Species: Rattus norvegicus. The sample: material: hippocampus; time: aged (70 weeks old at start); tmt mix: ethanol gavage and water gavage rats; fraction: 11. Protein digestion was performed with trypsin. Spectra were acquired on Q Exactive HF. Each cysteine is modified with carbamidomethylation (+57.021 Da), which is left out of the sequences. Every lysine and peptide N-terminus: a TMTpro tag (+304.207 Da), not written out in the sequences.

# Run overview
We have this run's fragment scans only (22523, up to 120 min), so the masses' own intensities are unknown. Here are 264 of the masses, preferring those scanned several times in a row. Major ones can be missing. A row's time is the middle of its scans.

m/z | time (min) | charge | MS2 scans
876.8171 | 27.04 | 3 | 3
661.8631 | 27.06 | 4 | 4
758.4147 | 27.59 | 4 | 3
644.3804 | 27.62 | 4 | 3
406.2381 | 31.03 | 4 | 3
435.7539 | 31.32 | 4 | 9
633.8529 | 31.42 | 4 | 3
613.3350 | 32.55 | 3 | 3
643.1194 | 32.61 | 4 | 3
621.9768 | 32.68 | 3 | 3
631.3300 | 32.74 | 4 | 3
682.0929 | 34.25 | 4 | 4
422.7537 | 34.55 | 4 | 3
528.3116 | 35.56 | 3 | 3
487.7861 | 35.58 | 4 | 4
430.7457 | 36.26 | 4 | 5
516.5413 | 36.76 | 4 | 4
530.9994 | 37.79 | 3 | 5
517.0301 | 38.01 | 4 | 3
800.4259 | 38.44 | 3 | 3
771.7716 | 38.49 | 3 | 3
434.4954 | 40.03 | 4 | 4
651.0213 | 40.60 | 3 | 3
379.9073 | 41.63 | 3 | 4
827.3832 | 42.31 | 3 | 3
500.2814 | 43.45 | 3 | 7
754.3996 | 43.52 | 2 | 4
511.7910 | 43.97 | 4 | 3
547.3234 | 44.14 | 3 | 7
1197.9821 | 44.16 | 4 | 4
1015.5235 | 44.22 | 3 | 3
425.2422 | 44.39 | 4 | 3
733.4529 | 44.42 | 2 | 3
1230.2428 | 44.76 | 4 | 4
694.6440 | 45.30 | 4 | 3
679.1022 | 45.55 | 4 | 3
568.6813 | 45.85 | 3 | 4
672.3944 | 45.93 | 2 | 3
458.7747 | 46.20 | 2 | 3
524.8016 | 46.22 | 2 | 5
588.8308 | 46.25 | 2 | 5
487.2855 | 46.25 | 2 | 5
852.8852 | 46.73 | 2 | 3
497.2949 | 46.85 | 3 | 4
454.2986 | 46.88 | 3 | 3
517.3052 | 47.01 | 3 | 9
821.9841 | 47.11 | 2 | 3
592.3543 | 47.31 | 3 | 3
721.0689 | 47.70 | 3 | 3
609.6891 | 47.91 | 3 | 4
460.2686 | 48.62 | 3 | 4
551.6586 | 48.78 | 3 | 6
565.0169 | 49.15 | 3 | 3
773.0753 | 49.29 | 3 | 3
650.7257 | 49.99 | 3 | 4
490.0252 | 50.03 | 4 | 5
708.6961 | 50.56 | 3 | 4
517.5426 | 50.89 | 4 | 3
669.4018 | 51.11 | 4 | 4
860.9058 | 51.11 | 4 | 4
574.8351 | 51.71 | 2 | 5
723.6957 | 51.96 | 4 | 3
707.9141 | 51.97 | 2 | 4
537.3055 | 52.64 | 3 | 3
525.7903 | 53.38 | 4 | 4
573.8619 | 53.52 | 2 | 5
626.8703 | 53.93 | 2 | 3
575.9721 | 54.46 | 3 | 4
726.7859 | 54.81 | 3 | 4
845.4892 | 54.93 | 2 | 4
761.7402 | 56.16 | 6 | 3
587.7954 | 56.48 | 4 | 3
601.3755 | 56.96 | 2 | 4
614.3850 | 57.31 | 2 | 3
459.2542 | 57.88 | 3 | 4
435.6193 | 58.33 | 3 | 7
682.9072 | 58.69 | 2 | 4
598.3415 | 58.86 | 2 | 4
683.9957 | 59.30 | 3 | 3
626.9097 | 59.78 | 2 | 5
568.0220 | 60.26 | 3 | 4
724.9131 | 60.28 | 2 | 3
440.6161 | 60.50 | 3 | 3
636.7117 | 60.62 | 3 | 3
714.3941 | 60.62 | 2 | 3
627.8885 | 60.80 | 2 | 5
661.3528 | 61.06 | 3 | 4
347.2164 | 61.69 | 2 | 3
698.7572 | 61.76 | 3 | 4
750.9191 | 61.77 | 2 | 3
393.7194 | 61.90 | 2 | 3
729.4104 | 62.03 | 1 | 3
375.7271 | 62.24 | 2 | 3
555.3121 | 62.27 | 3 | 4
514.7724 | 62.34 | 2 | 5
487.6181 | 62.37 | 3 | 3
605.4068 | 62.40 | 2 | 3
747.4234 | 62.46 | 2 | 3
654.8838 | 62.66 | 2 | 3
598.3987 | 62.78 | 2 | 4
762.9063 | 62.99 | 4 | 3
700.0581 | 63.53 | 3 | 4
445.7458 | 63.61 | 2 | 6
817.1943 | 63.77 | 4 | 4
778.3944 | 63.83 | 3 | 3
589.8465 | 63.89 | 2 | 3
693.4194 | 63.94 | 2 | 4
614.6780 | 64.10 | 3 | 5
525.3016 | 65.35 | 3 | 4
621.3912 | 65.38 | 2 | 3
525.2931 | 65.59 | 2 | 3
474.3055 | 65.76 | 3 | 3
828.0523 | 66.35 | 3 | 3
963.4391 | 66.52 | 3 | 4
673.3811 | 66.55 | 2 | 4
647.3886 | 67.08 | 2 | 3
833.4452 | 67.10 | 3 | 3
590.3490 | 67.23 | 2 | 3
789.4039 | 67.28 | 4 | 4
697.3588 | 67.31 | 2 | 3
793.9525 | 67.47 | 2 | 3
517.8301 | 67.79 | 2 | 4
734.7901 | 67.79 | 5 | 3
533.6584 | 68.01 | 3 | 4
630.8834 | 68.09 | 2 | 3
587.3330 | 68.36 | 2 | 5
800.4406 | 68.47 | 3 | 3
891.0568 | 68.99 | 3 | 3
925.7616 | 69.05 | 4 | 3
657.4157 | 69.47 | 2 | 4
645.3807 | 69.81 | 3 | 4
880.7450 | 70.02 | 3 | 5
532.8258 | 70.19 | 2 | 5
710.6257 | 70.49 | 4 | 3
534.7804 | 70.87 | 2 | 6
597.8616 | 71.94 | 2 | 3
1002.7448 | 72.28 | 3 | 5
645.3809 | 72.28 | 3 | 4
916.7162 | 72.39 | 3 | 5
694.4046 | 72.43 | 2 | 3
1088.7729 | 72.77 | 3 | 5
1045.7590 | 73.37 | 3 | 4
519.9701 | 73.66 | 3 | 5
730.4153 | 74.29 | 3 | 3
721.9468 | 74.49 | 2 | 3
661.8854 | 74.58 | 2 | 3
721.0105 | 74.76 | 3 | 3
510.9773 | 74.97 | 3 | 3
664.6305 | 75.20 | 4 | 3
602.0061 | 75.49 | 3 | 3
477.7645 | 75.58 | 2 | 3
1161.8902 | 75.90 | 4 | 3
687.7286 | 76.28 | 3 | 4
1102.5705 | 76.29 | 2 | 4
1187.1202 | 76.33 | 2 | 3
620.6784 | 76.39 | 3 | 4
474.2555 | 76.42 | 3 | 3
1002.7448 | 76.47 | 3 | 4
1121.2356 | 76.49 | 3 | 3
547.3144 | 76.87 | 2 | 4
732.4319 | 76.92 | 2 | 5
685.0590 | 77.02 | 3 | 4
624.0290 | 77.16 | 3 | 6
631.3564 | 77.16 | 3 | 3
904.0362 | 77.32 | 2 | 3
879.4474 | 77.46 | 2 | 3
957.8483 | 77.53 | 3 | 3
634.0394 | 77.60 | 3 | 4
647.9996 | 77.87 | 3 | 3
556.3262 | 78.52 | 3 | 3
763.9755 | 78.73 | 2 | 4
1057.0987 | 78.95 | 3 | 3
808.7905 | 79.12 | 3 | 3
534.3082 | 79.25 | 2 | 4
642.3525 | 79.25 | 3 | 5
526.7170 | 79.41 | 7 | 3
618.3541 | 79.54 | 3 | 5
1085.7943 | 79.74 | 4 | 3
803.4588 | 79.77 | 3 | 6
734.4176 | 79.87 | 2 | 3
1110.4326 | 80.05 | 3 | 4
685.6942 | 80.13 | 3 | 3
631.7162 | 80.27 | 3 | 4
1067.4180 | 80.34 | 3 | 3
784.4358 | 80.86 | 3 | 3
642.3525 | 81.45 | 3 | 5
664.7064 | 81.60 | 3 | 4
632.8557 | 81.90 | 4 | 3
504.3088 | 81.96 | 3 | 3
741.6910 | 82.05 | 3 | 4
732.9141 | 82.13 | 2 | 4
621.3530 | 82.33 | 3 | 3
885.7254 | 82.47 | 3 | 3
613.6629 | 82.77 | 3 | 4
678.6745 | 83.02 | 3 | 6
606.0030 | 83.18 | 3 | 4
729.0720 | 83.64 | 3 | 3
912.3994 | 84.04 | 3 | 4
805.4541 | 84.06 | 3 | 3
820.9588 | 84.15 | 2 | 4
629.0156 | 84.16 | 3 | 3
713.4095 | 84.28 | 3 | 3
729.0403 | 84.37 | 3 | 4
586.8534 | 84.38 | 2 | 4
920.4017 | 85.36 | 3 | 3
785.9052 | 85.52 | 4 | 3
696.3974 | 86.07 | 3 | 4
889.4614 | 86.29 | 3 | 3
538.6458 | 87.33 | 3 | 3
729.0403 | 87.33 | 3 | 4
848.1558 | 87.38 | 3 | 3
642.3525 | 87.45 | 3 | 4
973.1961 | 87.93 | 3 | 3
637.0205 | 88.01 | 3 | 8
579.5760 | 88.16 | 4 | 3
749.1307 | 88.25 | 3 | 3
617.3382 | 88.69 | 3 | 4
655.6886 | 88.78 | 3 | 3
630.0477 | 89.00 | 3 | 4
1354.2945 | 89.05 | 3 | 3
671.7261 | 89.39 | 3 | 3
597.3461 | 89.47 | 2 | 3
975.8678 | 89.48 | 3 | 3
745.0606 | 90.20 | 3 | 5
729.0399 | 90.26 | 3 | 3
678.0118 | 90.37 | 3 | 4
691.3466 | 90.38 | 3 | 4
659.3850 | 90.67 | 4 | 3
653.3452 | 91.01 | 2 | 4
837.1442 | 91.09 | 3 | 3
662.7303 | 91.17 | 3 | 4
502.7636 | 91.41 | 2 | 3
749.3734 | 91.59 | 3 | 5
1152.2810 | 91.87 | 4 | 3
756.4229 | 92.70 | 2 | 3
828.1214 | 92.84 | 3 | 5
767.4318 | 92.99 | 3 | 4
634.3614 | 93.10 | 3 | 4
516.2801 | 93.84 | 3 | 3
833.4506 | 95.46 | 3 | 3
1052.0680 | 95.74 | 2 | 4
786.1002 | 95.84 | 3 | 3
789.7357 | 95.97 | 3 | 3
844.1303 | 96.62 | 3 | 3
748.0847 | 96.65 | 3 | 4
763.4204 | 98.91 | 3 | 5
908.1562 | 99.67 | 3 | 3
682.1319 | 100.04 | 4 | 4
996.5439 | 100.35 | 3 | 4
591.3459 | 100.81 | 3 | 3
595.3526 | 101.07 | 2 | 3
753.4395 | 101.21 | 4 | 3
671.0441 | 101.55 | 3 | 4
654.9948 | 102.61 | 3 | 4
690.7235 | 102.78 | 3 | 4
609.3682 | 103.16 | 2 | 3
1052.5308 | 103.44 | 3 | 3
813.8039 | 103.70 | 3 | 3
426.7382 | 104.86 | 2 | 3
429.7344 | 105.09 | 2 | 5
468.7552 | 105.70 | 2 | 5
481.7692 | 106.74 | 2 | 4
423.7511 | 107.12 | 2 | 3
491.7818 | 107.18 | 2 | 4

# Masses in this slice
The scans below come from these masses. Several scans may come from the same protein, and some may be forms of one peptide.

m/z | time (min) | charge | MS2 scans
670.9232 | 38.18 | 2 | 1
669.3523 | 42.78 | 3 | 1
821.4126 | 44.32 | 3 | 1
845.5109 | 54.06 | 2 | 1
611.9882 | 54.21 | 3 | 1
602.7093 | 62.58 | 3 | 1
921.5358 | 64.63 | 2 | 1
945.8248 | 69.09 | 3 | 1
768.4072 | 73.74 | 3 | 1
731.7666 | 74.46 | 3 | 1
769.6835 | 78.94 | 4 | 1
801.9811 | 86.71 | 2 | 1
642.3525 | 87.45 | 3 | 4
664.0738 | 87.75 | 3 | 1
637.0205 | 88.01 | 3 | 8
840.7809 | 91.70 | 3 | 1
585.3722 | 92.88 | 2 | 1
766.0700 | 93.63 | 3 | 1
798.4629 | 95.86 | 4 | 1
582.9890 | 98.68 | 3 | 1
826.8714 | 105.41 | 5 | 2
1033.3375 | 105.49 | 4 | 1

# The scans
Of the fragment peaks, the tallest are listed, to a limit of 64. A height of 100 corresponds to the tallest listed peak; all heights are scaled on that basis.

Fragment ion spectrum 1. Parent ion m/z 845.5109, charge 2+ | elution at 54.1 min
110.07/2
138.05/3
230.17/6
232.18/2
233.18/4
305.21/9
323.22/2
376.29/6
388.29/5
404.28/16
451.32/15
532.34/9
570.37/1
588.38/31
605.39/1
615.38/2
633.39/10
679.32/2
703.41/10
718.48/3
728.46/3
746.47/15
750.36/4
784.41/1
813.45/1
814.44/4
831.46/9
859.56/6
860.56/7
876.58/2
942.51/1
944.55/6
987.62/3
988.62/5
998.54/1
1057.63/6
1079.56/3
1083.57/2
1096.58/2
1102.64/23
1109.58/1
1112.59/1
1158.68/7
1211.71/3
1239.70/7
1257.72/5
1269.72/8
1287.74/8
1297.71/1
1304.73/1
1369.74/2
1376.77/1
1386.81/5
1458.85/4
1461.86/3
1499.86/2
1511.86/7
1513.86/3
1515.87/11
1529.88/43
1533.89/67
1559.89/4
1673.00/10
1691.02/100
Labelled peaks:
451.32,y1 +K
588.38,y2 +H
703.41,y3 +D
831.46,y4 +Q
944.55,y5 +L
1057.63,y6 +L
1158.68,y7 +T
404.28,b1 +V
532.34,b2 +Q
633.39,b3 +T
746.47,b4 +L
859.56,b5 +L
987.62,b6 +Q
1102.64,b7 +D
1239.70,b8 +H
570.37,y2-H2O
813.45,y4-H2O
814.44,y4-NH3
1269.72,y8-NH3
615.38,b3-H2O
728.46,b4-H2O
376.29,a1
605.39,a3
718.48,a4
1211.71,a8
110.07,imm. H
305.21,cleaved tag
Top hit: VQTLLQDHK
Confidence in the match: near certain, 99%

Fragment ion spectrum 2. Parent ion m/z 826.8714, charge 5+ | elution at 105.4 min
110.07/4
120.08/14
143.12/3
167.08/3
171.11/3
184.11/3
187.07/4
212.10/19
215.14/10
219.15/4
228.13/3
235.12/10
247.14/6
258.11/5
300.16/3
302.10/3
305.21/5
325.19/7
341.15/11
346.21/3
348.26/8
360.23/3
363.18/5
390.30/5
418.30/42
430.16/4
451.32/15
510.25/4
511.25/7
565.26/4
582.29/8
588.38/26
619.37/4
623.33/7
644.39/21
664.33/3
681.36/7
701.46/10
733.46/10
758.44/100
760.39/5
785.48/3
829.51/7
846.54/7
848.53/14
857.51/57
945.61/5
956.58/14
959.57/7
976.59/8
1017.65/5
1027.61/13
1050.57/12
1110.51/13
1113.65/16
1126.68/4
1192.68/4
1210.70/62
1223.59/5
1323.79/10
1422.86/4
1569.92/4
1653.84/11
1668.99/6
Labelled peaks:
451.32,y1 +K
588.38,y2 +H
701.46,y3 +I
848.53,y4 +F
976.59,y5 +Q
1113.65,y6 +H
1210.70,y7 +P
1323.79,y8 +I
1422.86,y9 +V
1569.92,y10 +F
1668.99,y11 +V
418.30,b1 +L
644.39,b3 +PE
758.44,b4 +N
857.51,b5 +V
956.58,b6 +V
1027.61,b7 +A
1126.68,b8 +V
959.57,y5-NH3
390.30,a1
829.51,a5
143.12,internal VA-CO
171.11,internal VA
184.11,internal PN-CO
187.07,internal GE
212.10,internal PN
219.15,internal VF-CO
228.13,internal NL
235.12,internal PH
247.14,internal VF
258.11,internal GEA
300.16,internal LGE
302.10,internal DAD
325.19,internal PNL
341.15,internal PEN
346.21,internal VFV
360.23,internal LVF
363.18,internal PHQ
430.16,internal QDAD
510.25,internal PHQF
511.25,internal PNLGE
582.29,internal PNLGEA
623.33,internal PHQFI
760.39,internal PHQFIH
110.07,imm. H
120.08,imm. F
305.21,cleaved tag
Top hit: LPENVVAVPNLGEAVQDADLLVFVIPHQFIHK
Confidence in the match: near certain, 99%

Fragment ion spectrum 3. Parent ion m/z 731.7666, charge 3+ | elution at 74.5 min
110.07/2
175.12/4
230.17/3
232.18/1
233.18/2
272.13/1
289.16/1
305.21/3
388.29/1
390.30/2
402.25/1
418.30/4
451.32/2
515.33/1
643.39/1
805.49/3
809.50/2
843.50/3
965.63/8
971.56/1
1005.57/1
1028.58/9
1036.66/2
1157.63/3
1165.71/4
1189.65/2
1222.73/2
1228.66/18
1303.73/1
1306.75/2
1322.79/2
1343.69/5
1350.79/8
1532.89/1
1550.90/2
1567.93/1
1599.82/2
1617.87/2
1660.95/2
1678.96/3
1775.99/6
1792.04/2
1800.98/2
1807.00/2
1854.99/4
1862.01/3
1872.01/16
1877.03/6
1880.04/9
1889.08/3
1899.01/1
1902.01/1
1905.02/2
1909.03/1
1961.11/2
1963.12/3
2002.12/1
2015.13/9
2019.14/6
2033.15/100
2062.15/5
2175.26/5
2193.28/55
Labelled peaks:
175.12,y1 +R
289.16,y2 +N
402.25,y3 +L
515.33,y4 +L
643.39,y5 +Q
843.50,y7 +IS
971.56,y8 +Q
1028.58,y9 +G
1157.63,y10 +E
1228.66,y11 +A
1343.69,y12 +D
1775.99,y13 +K
418.30,b1 +I
965.63,b3 +KD
1036.66,b4 +A
1165.71,b5 +E
1222.73,b6 +G
1350.79,b7 +Q
1550.90,b9 +IS
1678.96,b10 +Q
1792.04,b11 +L
272.13,y2-NH3
1532.89,b9-H2O
1660.95,b10-H2O
390.30,a1
1322.79,a7
2193.28,p
305.21,cleaved tag
Top hit: IKDAEGQISQLLNR
Confidence in the match: near certain, 99%

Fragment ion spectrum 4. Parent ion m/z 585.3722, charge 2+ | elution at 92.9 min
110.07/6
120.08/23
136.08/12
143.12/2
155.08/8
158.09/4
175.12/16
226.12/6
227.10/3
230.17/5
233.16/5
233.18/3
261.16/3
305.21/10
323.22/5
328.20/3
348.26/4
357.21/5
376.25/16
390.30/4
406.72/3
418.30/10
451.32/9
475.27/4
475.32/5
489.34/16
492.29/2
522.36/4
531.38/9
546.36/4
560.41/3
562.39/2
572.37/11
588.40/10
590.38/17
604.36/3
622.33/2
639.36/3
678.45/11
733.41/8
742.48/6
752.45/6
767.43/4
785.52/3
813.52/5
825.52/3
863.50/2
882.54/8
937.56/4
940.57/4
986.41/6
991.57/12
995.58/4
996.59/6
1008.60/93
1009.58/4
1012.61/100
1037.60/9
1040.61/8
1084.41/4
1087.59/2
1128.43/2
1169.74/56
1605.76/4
Labelled peaks:
175.12,y1 +R
492.29,y4 +FGL
639.36,y5 +F
752.45,y6 +L
418.30,b1 +I
531.38,b2 +L
678.45,b3 +F
825.52,b4 +F
882.54,b5 +G
158.09,y1-NH3
328.20,y3-NH3
475.27,y4-NH3
622.33,y5-NH3
390.30,a1
1169.74,p
120.08,imm. F
305.21,cleaved tag
Top hit: ILFFGLR
Confidence in the match: near certain, 99%

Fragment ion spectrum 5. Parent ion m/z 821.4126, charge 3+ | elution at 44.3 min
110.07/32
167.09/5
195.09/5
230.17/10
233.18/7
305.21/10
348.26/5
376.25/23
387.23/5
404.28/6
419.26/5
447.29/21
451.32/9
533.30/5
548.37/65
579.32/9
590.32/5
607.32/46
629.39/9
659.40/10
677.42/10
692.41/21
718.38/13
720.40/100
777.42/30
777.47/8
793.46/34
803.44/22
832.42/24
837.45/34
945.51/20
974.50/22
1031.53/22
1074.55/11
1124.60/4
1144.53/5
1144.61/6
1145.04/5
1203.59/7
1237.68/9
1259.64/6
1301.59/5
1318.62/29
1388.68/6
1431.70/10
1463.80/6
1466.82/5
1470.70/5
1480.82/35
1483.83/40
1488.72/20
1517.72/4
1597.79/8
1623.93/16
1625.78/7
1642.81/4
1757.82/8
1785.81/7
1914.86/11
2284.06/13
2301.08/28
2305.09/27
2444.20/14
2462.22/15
Labelled peaks:
451.32,y1 +K
548.37,y2 +P
677.42,y3 +E
837.45,y4 +C
974.50,y5 +H
1031.53,y6 +G
1144.61,y7 +L
1259.64,y8 +D
1388.68,y9 +E
1517.72,y10 +E
419.26,b1 +N
533.30,b2 +N
590.32,b3 +G
718.38,b4 +Q
832.42,b5 +N
945.51,b6 +L
1074.55,b7 +E
1203.59,b8 +E
1318.62,b9 +D
1431.70,b10 +L
1488.72,b11 +G
1625.78,b12 +H
1785.81,b13 +C
1914.86,b14 +E
659.40,y3-H2O
1301.59,b9-NH3
1597.79,a12
1757.82,a13
2462.22,p
110.07,imm. H
305.21,cleaved tag
Top hit: NNGQNLEEDLGHCEPK
Confidence in the match: near certain, 99%

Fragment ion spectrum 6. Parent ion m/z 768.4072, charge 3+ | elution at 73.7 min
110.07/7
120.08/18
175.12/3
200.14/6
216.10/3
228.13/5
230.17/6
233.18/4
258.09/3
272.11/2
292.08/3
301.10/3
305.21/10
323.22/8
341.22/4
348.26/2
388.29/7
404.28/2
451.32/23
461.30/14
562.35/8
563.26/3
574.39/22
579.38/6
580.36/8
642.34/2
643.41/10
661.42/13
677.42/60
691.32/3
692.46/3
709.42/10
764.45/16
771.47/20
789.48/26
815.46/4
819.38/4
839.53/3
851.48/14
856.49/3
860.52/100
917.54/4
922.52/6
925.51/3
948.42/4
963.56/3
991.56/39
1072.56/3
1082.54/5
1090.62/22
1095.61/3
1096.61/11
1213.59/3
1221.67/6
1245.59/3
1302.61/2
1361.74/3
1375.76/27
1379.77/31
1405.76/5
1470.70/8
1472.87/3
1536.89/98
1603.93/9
Labelled peaks:
451.32,y1 +K
580.36,y2 +E
677.42,y3 +P
764.45,y4 +S
851.48,y5 +S
922.52,y6 +A
1082.54,y7 +C
1213.59,y8 +M
461.30,b2 +GV
574.39,b3 +L
661.42,b4 +S
789.48,b5 +Q
860.52,b6 +A
991.56,b7 +M
1090.62,b8 +V
1221.67,b9 +M
562.35,y2-H2O
643.41,b4-H2O
771.47,b5-H2O
963.56,a7
216.10,internal SQ
292.08,internal MC
305.21,cleaved tag
Top hit: GVLSQAMVMCASSPEK
Confidence in the match: near certain, 99%

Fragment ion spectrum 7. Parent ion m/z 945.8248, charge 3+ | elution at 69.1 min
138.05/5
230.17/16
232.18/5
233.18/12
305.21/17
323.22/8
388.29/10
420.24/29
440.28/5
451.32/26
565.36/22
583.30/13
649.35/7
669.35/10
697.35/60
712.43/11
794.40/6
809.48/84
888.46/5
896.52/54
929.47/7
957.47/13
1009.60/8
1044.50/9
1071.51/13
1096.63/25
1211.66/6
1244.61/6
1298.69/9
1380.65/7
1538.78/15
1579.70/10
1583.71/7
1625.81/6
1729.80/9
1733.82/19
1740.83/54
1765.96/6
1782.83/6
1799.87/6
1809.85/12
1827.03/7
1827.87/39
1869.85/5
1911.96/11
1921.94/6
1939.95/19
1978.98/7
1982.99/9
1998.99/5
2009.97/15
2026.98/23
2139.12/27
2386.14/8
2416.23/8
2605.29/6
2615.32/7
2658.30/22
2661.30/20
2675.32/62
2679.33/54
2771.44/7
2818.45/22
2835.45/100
Labelled peaks: none
Top hit: unknown

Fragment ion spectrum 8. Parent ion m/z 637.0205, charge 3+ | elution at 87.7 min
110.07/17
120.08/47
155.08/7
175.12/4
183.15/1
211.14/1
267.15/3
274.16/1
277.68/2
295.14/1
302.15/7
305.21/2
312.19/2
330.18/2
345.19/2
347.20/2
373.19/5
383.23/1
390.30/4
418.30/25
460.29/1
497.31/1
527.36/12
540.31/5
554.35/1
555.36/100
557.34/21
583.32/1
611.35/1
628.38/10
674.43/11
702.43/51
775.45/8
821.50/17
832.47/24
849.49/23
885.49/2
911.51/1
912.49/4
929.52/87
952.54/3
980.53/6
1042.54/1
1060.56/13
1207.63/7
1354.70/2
Labelled peaks:
175.12,y1 +R
347.20,y3 +TA
460.29,y4 +L
557.34,y5 +P
628.38,y6 +A
775.45,y7 +F
832.47,y8 +G
929.52,y9 +P
1060.56,y10 +M
1207.63,y11 +F
1354.70,y12 +F
418.30,b1 +L
555.36,b2 +H
702.43,b3 +F
849.49,b4 +F
980.53,b5 +M
330.18,y3-NH3
540.31,y5-NH3
611.35,y6-NH3
911.51,y9-H2O
912.49,y9-NH3
1042.54,y10-H2O
390.30,a1
527.36,a2
674.43,a3
821.50,a4
952.54,a5
155.08,internal PG
183.15,internal PL-CO
211.14,internal PL
267.15,internal FF-CO
295.14,internal FF
302.15,internal PGF
312.19,internal PLT
373.19,internal PGFA
383.23,internal APLT
583.32,internal PGFAPL
110.07,imm. H
120.08,imm. F
305.21,cleaved tag
Top hit: LHFFMPGFAPLTAR
Confidence in the match: near certain, 99%

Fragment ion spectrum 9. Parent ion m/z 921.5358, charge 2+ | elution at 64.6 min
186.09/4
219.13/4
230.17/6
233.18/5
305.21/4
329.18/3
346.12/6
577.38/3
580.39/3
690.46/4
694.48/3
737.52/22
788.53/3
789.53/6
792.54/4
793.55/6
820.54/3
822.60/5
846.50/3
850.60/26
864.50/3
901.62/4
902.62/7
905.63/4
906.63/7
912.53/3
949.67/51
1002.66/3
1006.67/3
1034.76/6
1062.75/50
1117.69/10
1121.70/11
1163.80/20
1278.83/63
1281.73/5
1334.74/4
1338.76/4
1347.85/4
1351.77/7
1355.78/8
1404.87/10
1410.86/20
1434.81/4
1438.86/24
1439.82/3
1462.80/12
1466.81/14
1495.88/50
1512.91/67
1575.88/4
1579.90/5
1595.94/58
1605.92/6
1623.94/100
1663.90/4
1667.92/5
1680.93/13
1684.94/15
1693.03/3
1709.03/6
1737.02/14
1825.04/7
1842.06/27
Labelled peaks:
219.13,y2 +LS
737.52,b1 +K
850.60,b2 +I
949.67,b3 +V
1062.75,b4 +I
1163.80,b5 +T
1278.83,b6 +D
1438.86,b7 +C
1495.88,b8 +G
1623.94,b9 +Q
1737.02,b10 +L
329.18,y3-H2O
1605.92,b9-H2O
822.60,a2
1034.76,a4
1410.86,a7
1595.94,a9
1709.03,a10
912.53,p-H2O++
1842.06,p
186.09,internal GQ
346.12,internal CGQ
305.21,cleaved tag
Top hit: KIVITDCGQLS
Confidence in the match: near certain, 99%

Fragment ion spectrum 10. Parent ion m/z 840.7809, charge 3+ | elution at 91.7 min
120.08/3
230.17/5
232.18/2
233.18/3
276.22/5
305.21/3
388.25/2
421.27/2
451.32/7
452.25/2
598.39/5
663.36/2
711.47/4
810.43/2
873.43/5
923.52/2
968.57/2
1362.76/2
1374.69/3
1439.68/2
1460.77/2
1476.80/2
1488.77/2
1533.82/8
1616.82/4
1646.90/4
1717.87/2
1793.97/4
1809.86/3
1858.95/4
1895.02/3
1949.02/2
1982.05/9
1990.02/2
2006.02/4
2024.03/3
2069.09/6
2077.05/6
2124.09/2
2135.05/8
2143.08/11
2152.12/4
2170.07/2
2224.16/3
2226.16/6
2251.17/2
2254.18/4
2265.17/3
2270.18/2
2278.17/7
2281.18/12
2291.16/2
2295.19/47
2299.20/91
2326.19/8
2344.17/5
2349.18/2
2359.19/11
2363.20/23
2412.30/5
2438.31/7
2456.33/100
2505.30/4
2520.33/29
Labelled peaks: none
Top hit: unidentified

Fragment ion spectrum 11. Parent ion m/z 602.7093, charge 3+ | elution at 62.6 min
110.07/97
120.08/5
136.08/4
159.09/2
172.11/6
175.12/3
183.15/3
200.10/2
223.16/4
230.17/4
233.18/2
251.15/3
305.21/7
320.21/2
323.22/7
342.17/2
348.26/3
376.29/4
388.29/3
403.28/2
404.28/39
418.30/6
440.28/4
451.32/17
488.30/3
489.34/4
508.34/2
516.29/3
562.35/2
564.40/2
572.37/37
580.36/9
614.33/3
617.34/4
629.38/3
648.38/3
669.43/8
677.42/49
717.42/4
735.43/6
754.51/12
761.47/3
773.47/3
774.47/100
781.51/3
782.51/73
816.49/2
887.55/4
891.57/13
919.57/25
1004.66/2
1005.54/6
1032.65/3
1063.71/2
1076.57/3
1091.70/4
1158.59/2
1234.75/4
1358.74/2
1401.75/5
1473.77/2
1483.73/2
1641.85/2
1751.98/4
Labelled peaks:
451.32,y1 +K
580.36,y2 +E
677.42,y3 +P
774.47,y4 +P
887.55,y5 +L
1234.75,y8 +PLH
404.28,b1 +V
572.37,b3 +PA
669.43,b4 +P
782.51,b5 +L
919.57,b6 +H
1032.65,b7 +L
562.35,y2-H2O
376.29,a1
754.51,a5
891.57,a6
1004.66,a7
223.16,internal LH-CO
251.15,internal LH
516.29,internal PAPLH
629.38,internal PAPLHL
110.07,imm. H
305.21,cleaved tag
Top hit: VPAPLHLPPEK
Confidence in the match: near certain, 99%

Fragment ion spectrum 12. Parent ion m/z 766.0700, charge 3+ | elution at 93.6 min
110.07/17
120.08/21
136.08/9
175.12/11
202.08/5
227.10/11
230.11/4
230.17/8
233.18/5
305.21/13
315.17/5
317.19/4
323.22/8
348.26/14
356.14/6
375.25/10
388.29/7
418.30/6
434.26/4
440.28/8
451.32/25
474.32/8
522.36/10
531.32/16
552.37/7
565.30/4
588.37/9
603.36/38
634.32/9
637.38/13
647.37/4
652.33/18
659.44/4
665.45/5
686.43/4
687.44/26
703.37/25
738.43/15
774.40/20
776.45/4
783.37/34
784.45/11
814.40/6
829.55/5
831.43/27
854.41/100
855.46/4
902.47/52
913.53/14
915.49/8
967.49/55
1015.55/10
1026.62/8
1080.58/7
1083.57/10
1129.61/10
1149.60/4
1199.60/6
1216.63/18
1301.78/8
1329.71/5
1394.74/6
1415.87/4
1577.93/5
Labelled peaks:
175.12,y1 +R
317.19,y3 +AA
531.32,y5 +TL
703.37,y7 +GD
831.43,y8 +Q
902.47,y9 +A
1015.55,y10 +L
1129.61,y11 +N
1216.63,y12 +S
1329.71,y13 +L
434.26,b1 +E
565.30,b2 +M
652.33,b3 +S
783.37,b4 +M
854.41,b5 +A
967.49,b6 +L
1080.58,b7 +L
1394.74,b10 +SNL
315.17,y6-NH3++
814.40,y8-NH3
1199.60,y12-NH3
634.32,b3-H2O
1149.60,b8-H2O
202.08,internal SN
305.21,cleaved tag
Top hit: EMSMALLSNLAQGDTLAAR
Confidence in the match: near certain, 99%

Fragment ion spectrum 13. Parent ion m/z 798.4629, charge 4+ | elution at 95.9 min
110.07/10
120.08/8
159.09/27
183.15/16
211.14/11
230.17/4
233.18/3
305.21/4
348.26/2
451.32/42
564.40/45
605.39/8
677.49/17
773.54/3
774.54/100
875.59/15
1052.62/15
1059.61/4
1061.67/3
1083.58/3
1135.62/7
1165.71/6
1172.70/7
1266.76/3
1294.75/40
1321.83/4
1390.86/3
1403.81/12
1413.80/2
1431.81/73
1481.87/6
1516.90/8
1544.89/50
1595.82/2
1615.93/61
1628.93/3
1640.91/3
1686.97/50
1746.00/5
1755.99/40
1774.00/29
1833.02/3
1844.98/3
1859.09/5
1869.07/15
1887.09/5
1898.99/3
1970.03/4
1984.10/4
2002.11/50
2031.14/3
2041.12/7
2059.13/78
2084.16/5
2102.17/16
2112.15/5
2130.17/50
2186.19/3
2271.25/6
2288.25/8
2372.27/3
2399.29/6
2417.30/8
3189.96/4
Labelled peaks:
451.32,y1 +K
564.40,y2 +L
677.49,y3 +L
774.54,y4 +P
875.59,y5 +T
1061.67,y6 +W
1052.62,b4
1165.71,b5 +L
1294.75,b6 +E
1431.81,b7 +H
1544.89,b8 +L
1615.93,b9 +A
1686.97,b10 +A
1774.00,b11 +S
1887.09,b12 +L
2002.11,b13 +D
2059.13,b14 +G
2130.17,b15 +A
2417.30,b17 +WT
1172.70,y8-NH3
1628.93,y13-H2O
1413.80,b7-H2O
1755.99,b11-H2O
1869.07,b12-H2O
1984.10,b13-H2O
2041.12,b14-H2O
2112.15,b15-H2O
2399.29,b17-H2O
348.26,a1
1266.76,a6
1403.81,a7
1516.90,a8
1746.00,a11
1859.09,a12
2031.14,a14
2102.17,a15
183.15,internal PL-CO
211.14,internal PL
110.07,imm. H
159.09,imm. W
305.21,cleaved tag
Top hit: AKEDLEHLAASLDGAWTPLLK
Confidence in the match: near certain, 99%

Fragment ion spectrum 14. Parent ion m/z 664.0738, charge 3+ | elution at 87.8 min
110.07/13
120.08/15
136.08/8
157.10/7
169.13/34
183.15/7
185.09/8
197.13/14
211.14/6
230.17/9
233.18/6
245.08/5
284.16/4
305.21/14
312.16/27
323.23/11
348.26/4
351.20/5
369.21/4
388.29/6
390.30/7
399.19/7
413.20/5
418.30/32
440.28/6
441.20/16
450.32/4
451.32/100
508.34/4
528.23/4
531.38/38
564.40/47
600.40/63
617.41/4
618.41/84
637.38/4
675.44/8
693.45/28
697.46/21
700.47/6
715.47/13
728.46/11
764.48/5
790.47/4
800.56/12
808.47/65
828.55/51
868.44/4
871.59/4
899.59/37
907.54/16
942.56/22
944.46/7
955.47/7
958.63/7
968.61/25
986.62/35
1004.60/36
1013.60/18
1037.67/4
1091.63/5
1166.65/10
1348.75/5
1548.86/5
Labelled peaks:
451.32,y1 +K
564.40,y2 +I
693.45,y3 +E
808.47,y4 +D
907.54,y5 +V
1004.60,y6 +P
1091.63,y7 +S
418.30,b1 +L
531.38,b2 +I
618.41,b3 +S
715.47,b4 +P
828.55,b5 +L
899.59,b6 +A
986.62,b7 +S
675.44,y3-H2O
790.47,y4-H2O
600.40,b3-H2O
697.46,b4-H2O
968.61,b7-H2O
390.30,a1
800.56,a5
871.59,a6
958.63,a7
157.10,internal SP-CO
169.13,internal PV-CO
183.15,internal PL-CO
185.09,internal SP
197.13,internal PV
211.14,internal PL
245.08,internal DE
284.16,internal SPV
312.16,internal PVD
369.21,internal SPLA
399.19,internal SPVD
441.20,internal PVDE
305.21,cleaved tag
Top hit: LISPLASPVDEIK
Confidence in the match: near certain, 99%

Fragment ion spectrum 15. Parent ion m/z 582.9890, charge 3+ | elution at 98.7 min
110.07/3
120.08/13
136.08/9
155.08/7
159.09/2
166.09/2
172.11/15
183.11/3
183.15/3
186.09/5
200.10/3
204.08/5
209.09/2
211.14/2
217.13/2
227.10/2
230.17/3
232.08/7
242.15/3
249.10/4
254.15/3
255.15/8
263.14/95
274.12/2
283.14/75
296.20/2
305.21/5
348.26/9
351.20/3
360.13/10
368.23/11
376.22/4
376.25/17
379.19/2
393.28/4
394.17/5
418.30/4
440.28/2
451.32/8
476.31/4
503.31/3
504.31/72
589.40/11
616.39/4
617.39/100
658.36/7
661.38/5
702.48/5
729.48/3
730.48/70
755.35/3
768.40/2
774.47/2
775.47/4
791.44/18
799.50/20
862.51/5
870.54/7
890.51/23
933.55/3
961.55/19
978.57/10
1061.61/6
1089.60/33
Labelled peaks:
166.09,y1 +F
263.14,y2 +P
376.22,y3 +L
658.36,y6 +PGQ
376.25,b1 +A
504.31,b2 +Q
617.39,b3 +L
730.48,b4 +L
890.51,b5 +C
961.55,b6 +A
1089.60,b7 +Q
348.26,a1
476.31,a2
589.40,a3
702.48,a4
862.51,a5
933.55,a6
1061.61,a7
155.08,internal PG
172.11,internal AQ-CO
183.15,internal LP-CO
186.09,internal GQ
200.10,internal AQ
204.08,internal CA-CO
211.14,internal LP
232.08,internal CA
242.15,internal QL
274.12,internal LC
283.14,internal QPG
360.13,internal CAQ
120.08,imm. F
305.21,cleaved tag
Top hit: AQLLCAQPGQLPF
Confidence in the match: near certain, 99%

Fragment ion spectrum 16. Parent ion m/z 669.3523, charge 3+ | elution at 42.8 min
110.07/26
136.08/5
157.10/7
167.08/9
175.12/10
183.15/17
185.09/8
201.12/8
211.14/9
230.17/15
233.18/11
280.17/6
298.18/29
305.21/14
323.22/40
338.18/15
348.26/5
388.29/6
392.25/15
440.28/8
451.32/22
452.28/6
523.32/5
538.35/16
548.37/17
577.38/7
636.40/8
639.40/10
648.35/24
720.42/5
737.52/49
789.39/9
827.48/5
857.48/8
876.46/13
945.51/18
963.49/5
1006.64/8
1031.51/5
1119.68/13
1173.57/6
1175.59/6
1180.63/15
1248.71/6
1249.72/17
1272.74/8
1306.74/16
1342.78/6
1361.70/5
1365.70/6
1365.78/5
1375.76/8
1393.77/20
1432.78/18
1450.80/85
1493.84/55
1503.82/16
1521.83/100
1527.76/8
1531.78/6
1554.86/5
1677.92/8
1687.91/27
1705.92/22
Labelled peaks:
451.32,y1 +K
538.35,y2 +S
639.40,y3 +T
827.48,y5 +ST
648.35,b3 +VED
876.46,b5 +VE
963.49,b6 +S
305.21,cleaved tag
Top hit: VEDVESSESTTSK
Confidence in the match: very likely, 90%

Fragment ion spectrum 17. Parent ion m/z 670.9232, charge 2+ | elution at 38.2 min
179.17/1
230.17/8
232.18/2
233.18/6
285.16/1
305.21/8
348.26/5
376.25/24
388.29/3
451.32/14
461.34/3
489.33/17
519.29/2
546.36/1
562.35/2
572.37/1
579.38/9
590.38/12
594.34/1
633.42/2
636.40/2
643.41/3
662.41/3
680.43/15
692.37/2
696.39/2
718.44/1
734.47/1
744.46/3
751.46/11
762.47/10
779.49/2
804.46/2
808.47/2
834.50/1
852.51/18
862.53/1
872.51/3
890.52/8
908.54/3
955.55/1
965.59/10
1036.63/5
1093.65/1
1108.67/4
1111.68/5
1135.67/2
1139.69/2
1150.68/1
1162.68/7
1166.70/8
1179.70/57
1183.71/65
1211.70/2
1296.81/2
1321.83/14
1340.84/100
Labelled peaks: none
Top hit: no peptide assigned

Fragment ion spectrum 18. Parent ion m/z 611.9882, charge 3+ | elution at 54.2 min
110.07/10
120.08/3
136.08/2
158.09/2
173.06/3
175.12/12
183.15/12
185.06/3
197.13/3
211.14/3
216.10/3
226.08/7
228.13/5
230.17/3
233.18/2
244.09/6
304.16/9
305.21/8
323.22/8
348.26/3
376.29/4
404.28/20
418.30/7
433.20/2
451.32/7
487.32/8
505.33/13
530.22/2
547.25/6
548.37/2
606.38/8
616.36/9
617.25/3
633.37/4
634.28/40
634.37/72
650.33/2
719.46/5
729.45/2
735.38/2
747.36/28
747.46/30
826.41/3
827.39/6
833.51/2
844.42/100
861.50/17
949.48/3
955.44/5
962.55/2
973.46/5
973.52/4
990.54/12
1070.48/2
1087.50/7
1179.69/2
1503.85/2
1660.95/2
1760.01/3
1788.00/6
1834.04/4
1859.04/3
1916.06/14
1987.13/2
Labelled peaks:
175.12,y1 +R
304.16,y2 +E
433.20,y3 +E
547.25,y4 +N
634.28,y5 +S
747.36,y6 +L
844.42,y7 +P
973.46,y8 +E
1087.50,y9 +N
404.28,b1 +V
505.33,b2 +T
634.37,b3 +E
747.46,b4 +L
861.50,b5 +N
990.54,b6 +E
158.09,y1-NH3
530.22,y4-NH3
617.25,y5-NH3
826.41,y7-H2O
827.39,y7-NH3
955.44,y8-H2O
1070.48,y9-NH3
487.32,b2-H2O
616.36,b3-H2O
729.45,b4-H2O
973.52,b6-NH3
376.29,a1
606.38,a3
719.46,a4
833.51,a5
962.55,a6
183.15,internal PL-CO
211.14,internal PL
216.10,internal NE-CO
226.08,internal NE-H2O
228.13,internal LN
244.09,internal NE
305.21,cleaved tag
Top hit: VTELNEPLSNEER
Confidence in the match: near certain, 99%

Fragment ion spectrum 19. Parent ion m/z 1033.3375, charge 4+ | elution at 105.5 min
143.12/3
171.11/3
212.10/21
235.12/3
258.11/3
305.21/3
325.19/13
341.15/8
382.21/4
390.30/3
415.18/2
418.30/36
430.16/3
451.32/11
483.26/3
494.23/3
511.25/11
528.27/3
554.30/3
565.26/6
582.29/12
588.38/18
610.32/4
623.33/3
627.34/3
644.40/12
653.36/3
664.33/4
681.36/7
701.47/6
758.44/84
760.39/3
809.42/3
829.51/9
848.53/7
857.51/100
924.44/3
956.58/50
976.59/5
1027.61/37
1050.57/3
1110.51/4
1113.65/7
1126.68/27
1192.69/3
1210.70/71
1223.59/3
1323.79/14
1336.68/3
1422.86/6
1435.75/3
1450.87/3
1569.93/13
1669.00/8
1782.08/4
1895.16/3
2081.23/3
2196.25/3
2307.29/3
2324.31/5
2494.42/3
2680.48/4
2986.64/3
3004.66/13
The same neutral mass as scan 2, in a different charge state and at about the same time. Recurring here: that scan's y4, y5, y6, y7, y8, y9, y10 and y11.
Labelled peaks:
451.32,y1 +K
588.38,y2 +H
701.47,y3 +I
848.53,y4 +F
976.59,y5 +Q
1113.65,y6 +H
1210.70,y7 +P
1323.79,y8 +I
1422.86,y9 +V
1569.93,y10 +F
1669.00,y11 +V
1782.08,y12 +L
1895.16,y13 +L
2081.23,y15 +AD
2196.25,y16 +D
2324.31,y17 +Q
2494.42,y19 +AV
2680.48,y21 +GE
3004.66,y24 +PNL
418.30,b1 +L
644.40,b3 +PE
758.44,b4 +N
857.51,b5 +V
956.58,b6 +V
1027.61,b7 +A
1126.68,b8 +V
1450.87,b11 +PNL
2307.29,y17-NH3
2986.64,y24-H2O
390.30,a1
829.51,a5
143.12,internal VA-CO
171.11,internal VA
212.10,internal PN
235.12,internal PH
258.11,internal GEA
325.19,internal PNL
341.15,internal PEN
382.21,internal AVPN
415.18,internal DADL
430.16,internal QDAD
511.25,internal PNLGE
582.29,internal PNLGEA
610.32,internal PENVVA
623.33,internal PHQFI
760.39,internal PHQFIH
305.21,cleaved tag
Top hit: LPENVVAVPNLGEAVQDADLLVFVIPHQFIHK
Confidence in the match: near certain, 99%

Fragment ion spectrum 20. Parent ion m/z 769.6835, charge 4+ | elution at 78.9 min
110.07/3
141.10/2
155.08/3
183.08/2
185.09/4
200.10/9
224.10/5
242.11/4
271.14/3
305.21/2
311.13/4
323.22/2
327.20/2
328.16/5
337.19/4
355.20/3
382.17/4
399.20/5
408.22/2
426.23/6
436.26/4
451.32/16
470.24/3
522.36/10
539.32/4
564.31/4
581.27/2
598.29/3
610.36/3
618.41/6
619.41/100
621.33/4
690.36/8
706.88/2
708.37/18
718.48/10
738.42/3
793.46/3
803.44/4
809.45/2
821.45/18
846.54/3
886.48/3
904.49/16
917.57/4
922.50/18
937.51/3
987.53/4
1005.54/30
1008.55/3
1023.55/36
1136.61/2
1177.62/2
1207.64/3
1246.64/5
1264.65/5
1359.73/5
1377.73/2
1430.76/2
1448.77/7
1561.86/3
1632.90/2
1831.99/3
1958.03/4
Labelled peaks:
451.32,y1 +K
522.36,y2 +A
619.41,y3 +P
718.48,y4 +V
846.54,y5 +Q
917.57,y6 +A
436.26,b1 +M
564.31,b2 +Q
621.33,b3 +G
708.37,b4 +S
821.45,b5 +I
922.50,b6 +T
1023.55,b7 +T
1177.62,b9 +PG
1264.65,b10 +S
1377.73,b11 +I
1448.77,b12 +A
1561.86,b13 +L
1632.90,b14 +A
1831.99,b16 +QA
690.36,b4-H2O
803.44,b5-H2O
904.49,b6-H2O
1005.54,b7-H2O
1246.64,b10-H2O
1359.73,b11-H2O
1430.76,b12-H2O
793.46,a5
155.08,internal PG
200.10,internal AQ
224.10,internal PGS-H2O
242.11,internal PGS
271.14,internal AQA
328.16,internal QAQ
355.20,internal PGSI
399.20,internal AQAQ
426.23,internal PGSIA
539.32,internal PGSIAL
305.21,cleaved tag
Top hit: MQGSITTPGSIALAQAQAQAQVPAK
Confidence in the match: near certain, 99%

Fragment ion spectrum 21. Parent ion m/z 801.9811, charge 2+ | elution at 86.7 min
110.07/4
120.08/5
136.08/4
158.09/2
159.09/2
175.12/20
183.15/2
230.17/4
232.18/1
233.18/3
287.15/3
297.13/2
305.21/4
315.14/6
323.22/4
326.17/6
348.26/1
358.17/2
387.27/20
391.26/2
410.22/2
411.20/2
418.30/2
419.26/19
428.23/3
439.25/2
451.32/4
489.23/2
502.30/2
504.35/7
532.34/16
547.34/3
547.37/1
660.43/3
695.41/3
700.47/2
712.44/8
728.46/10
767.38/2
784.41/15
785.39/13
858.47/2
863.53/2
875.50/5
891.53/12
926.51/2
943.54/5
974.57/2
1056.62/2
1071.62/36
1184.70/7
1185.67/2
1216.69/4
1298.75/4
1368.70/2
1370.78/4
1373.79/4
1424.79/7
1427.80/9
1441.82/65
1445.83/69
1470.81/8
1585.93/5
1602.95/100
Labelled peaks:
175.12,y1 +R
387.27,y3 +IV
502.30,y4 +D
712.44,y6 +PL
875.50,y7 +Y
974.57,y8 +V
1071.62,y9 +P
1184.70,y10 +L
419.26,b1 +N
532.34,b2 +L
728.46,b4 +PV
891.53,b5 +Y
1216.69,b8 +PLD
158.09,y1-NH3
695.41,y6-NH3
858.47,y7-NH3
391.26,a1
504.35,a2
700.47,a4
863.53,a5
1602.95,p
326.17,internal PLD
439.25,internal PLDI
489.23,internal YPLD
136.08,imm. Y
305.21,cleaved tag
Top hit: NLPVYPLDIVR
Confidence in the match: near certain, 99%

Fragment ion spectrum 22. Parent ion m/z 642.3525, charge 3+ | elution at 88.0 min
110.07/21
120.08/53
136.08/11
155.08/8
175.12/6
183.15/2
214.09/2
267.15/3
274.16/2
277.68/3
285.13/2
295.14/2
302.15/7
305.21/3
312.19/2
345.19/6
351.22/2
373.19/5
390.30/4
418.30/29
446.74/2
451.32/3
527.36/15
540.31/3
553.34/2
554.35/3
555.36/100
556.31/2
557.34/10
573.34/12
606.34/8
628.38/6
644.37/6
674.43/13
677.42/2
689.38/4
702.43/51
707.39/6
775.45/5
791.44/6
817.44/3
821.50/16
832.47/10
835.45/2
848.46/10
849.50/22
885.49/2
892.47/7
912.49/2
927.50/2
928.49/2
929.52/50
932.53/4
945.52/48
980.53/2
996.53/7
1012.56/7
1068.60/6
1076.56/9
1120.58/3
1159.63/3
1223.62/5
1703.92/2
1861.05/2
Labelled peaks: none
Top hit: unknown

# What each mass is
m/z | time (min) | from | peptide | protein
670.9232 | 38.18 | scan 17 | unlabelled | -
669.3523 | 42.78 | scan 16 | VEDVESSESTTSK | Ahctf1
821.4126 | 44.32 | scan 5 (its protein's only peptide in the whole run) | NNGQNLEEDLGHCEPK | Grpel1 (rests on one peptide)
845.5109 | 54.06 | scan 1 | VQTLLQDHK | Slc25a51
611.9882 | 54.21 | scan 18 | VTELNEPLSNEER | Ywhag
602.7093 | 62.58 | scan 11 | VPAPLHLPPEK | Htt
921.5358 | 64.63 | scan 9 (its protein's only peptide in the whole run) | KIVITDCGQLS | Ppif (rests on one peptide)
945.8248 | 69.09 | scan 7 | unlabelled | -
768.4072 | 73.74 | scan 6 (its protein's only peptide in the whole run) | GVLSQAMVMCASSPEK | Aimp1 (rests on one peptide)
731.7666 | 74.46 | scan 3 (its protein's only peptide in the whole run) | IKDAEGQISQLLNR | Fam81a (rests on one peptide)
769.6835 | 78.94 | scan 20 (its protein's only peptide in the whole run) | MQGSITTPGSIALAQAQAQAQVPAK | Cnot1 (rests on one peptide)
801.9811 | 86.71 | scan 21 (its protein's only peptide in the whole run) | NLPVYPLDIVR | Ptpn3 (rests on one peptide)
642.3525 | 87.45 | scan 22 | unlabelled | -
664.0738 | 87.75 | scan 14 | LISPLASPVDEIK | Ahctf1
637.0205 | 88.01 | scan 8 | LHFFMPGFAPLTAR | Tubb3
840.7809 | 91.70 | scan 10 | unlabelled | -
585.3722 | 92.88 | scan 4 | ILFFGLR | Slc25a51
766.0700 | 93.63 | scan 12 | EMSMALLSNLAQGDTLAAR | Arid1b
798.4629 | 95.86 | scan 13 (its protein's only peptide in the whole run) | AKEDLEHLAASLDGAWTPLLK | Lama5 (rests on one peptide)
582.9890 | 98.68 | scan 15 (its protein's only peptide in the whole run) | AQLLCAQPGQLPF | Sema4a (rests on one peptide)
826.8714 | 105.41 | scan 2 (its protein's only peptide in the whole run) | LPENVVAVPNLGEAVQDADLLVFVIPHQFIHK | Gpd1l (rests on one peptide)
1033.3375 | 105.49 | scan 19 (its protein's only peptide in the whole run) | LPENVVAVPNLGEAVQDADLLVFVIPHQFIHK | Gpd1l (rests on one peptide)

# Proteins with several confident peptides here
- Scans 1 and 4: 2 peptides of Mitochondrial nicotinamide adenine dinucleotide transporter SLC25A51 (Slc25a51, Q52KK3). These scans cover residues 142-150 and 189-195 of its 298 residues.
- Scans 14 and 16: 2 peptides of AT hook containing transcription factor 1 (Ahctf1, A0A0G2K160). These scans cover residues 1529-1541 and 2265-2277 of its 2312 residues.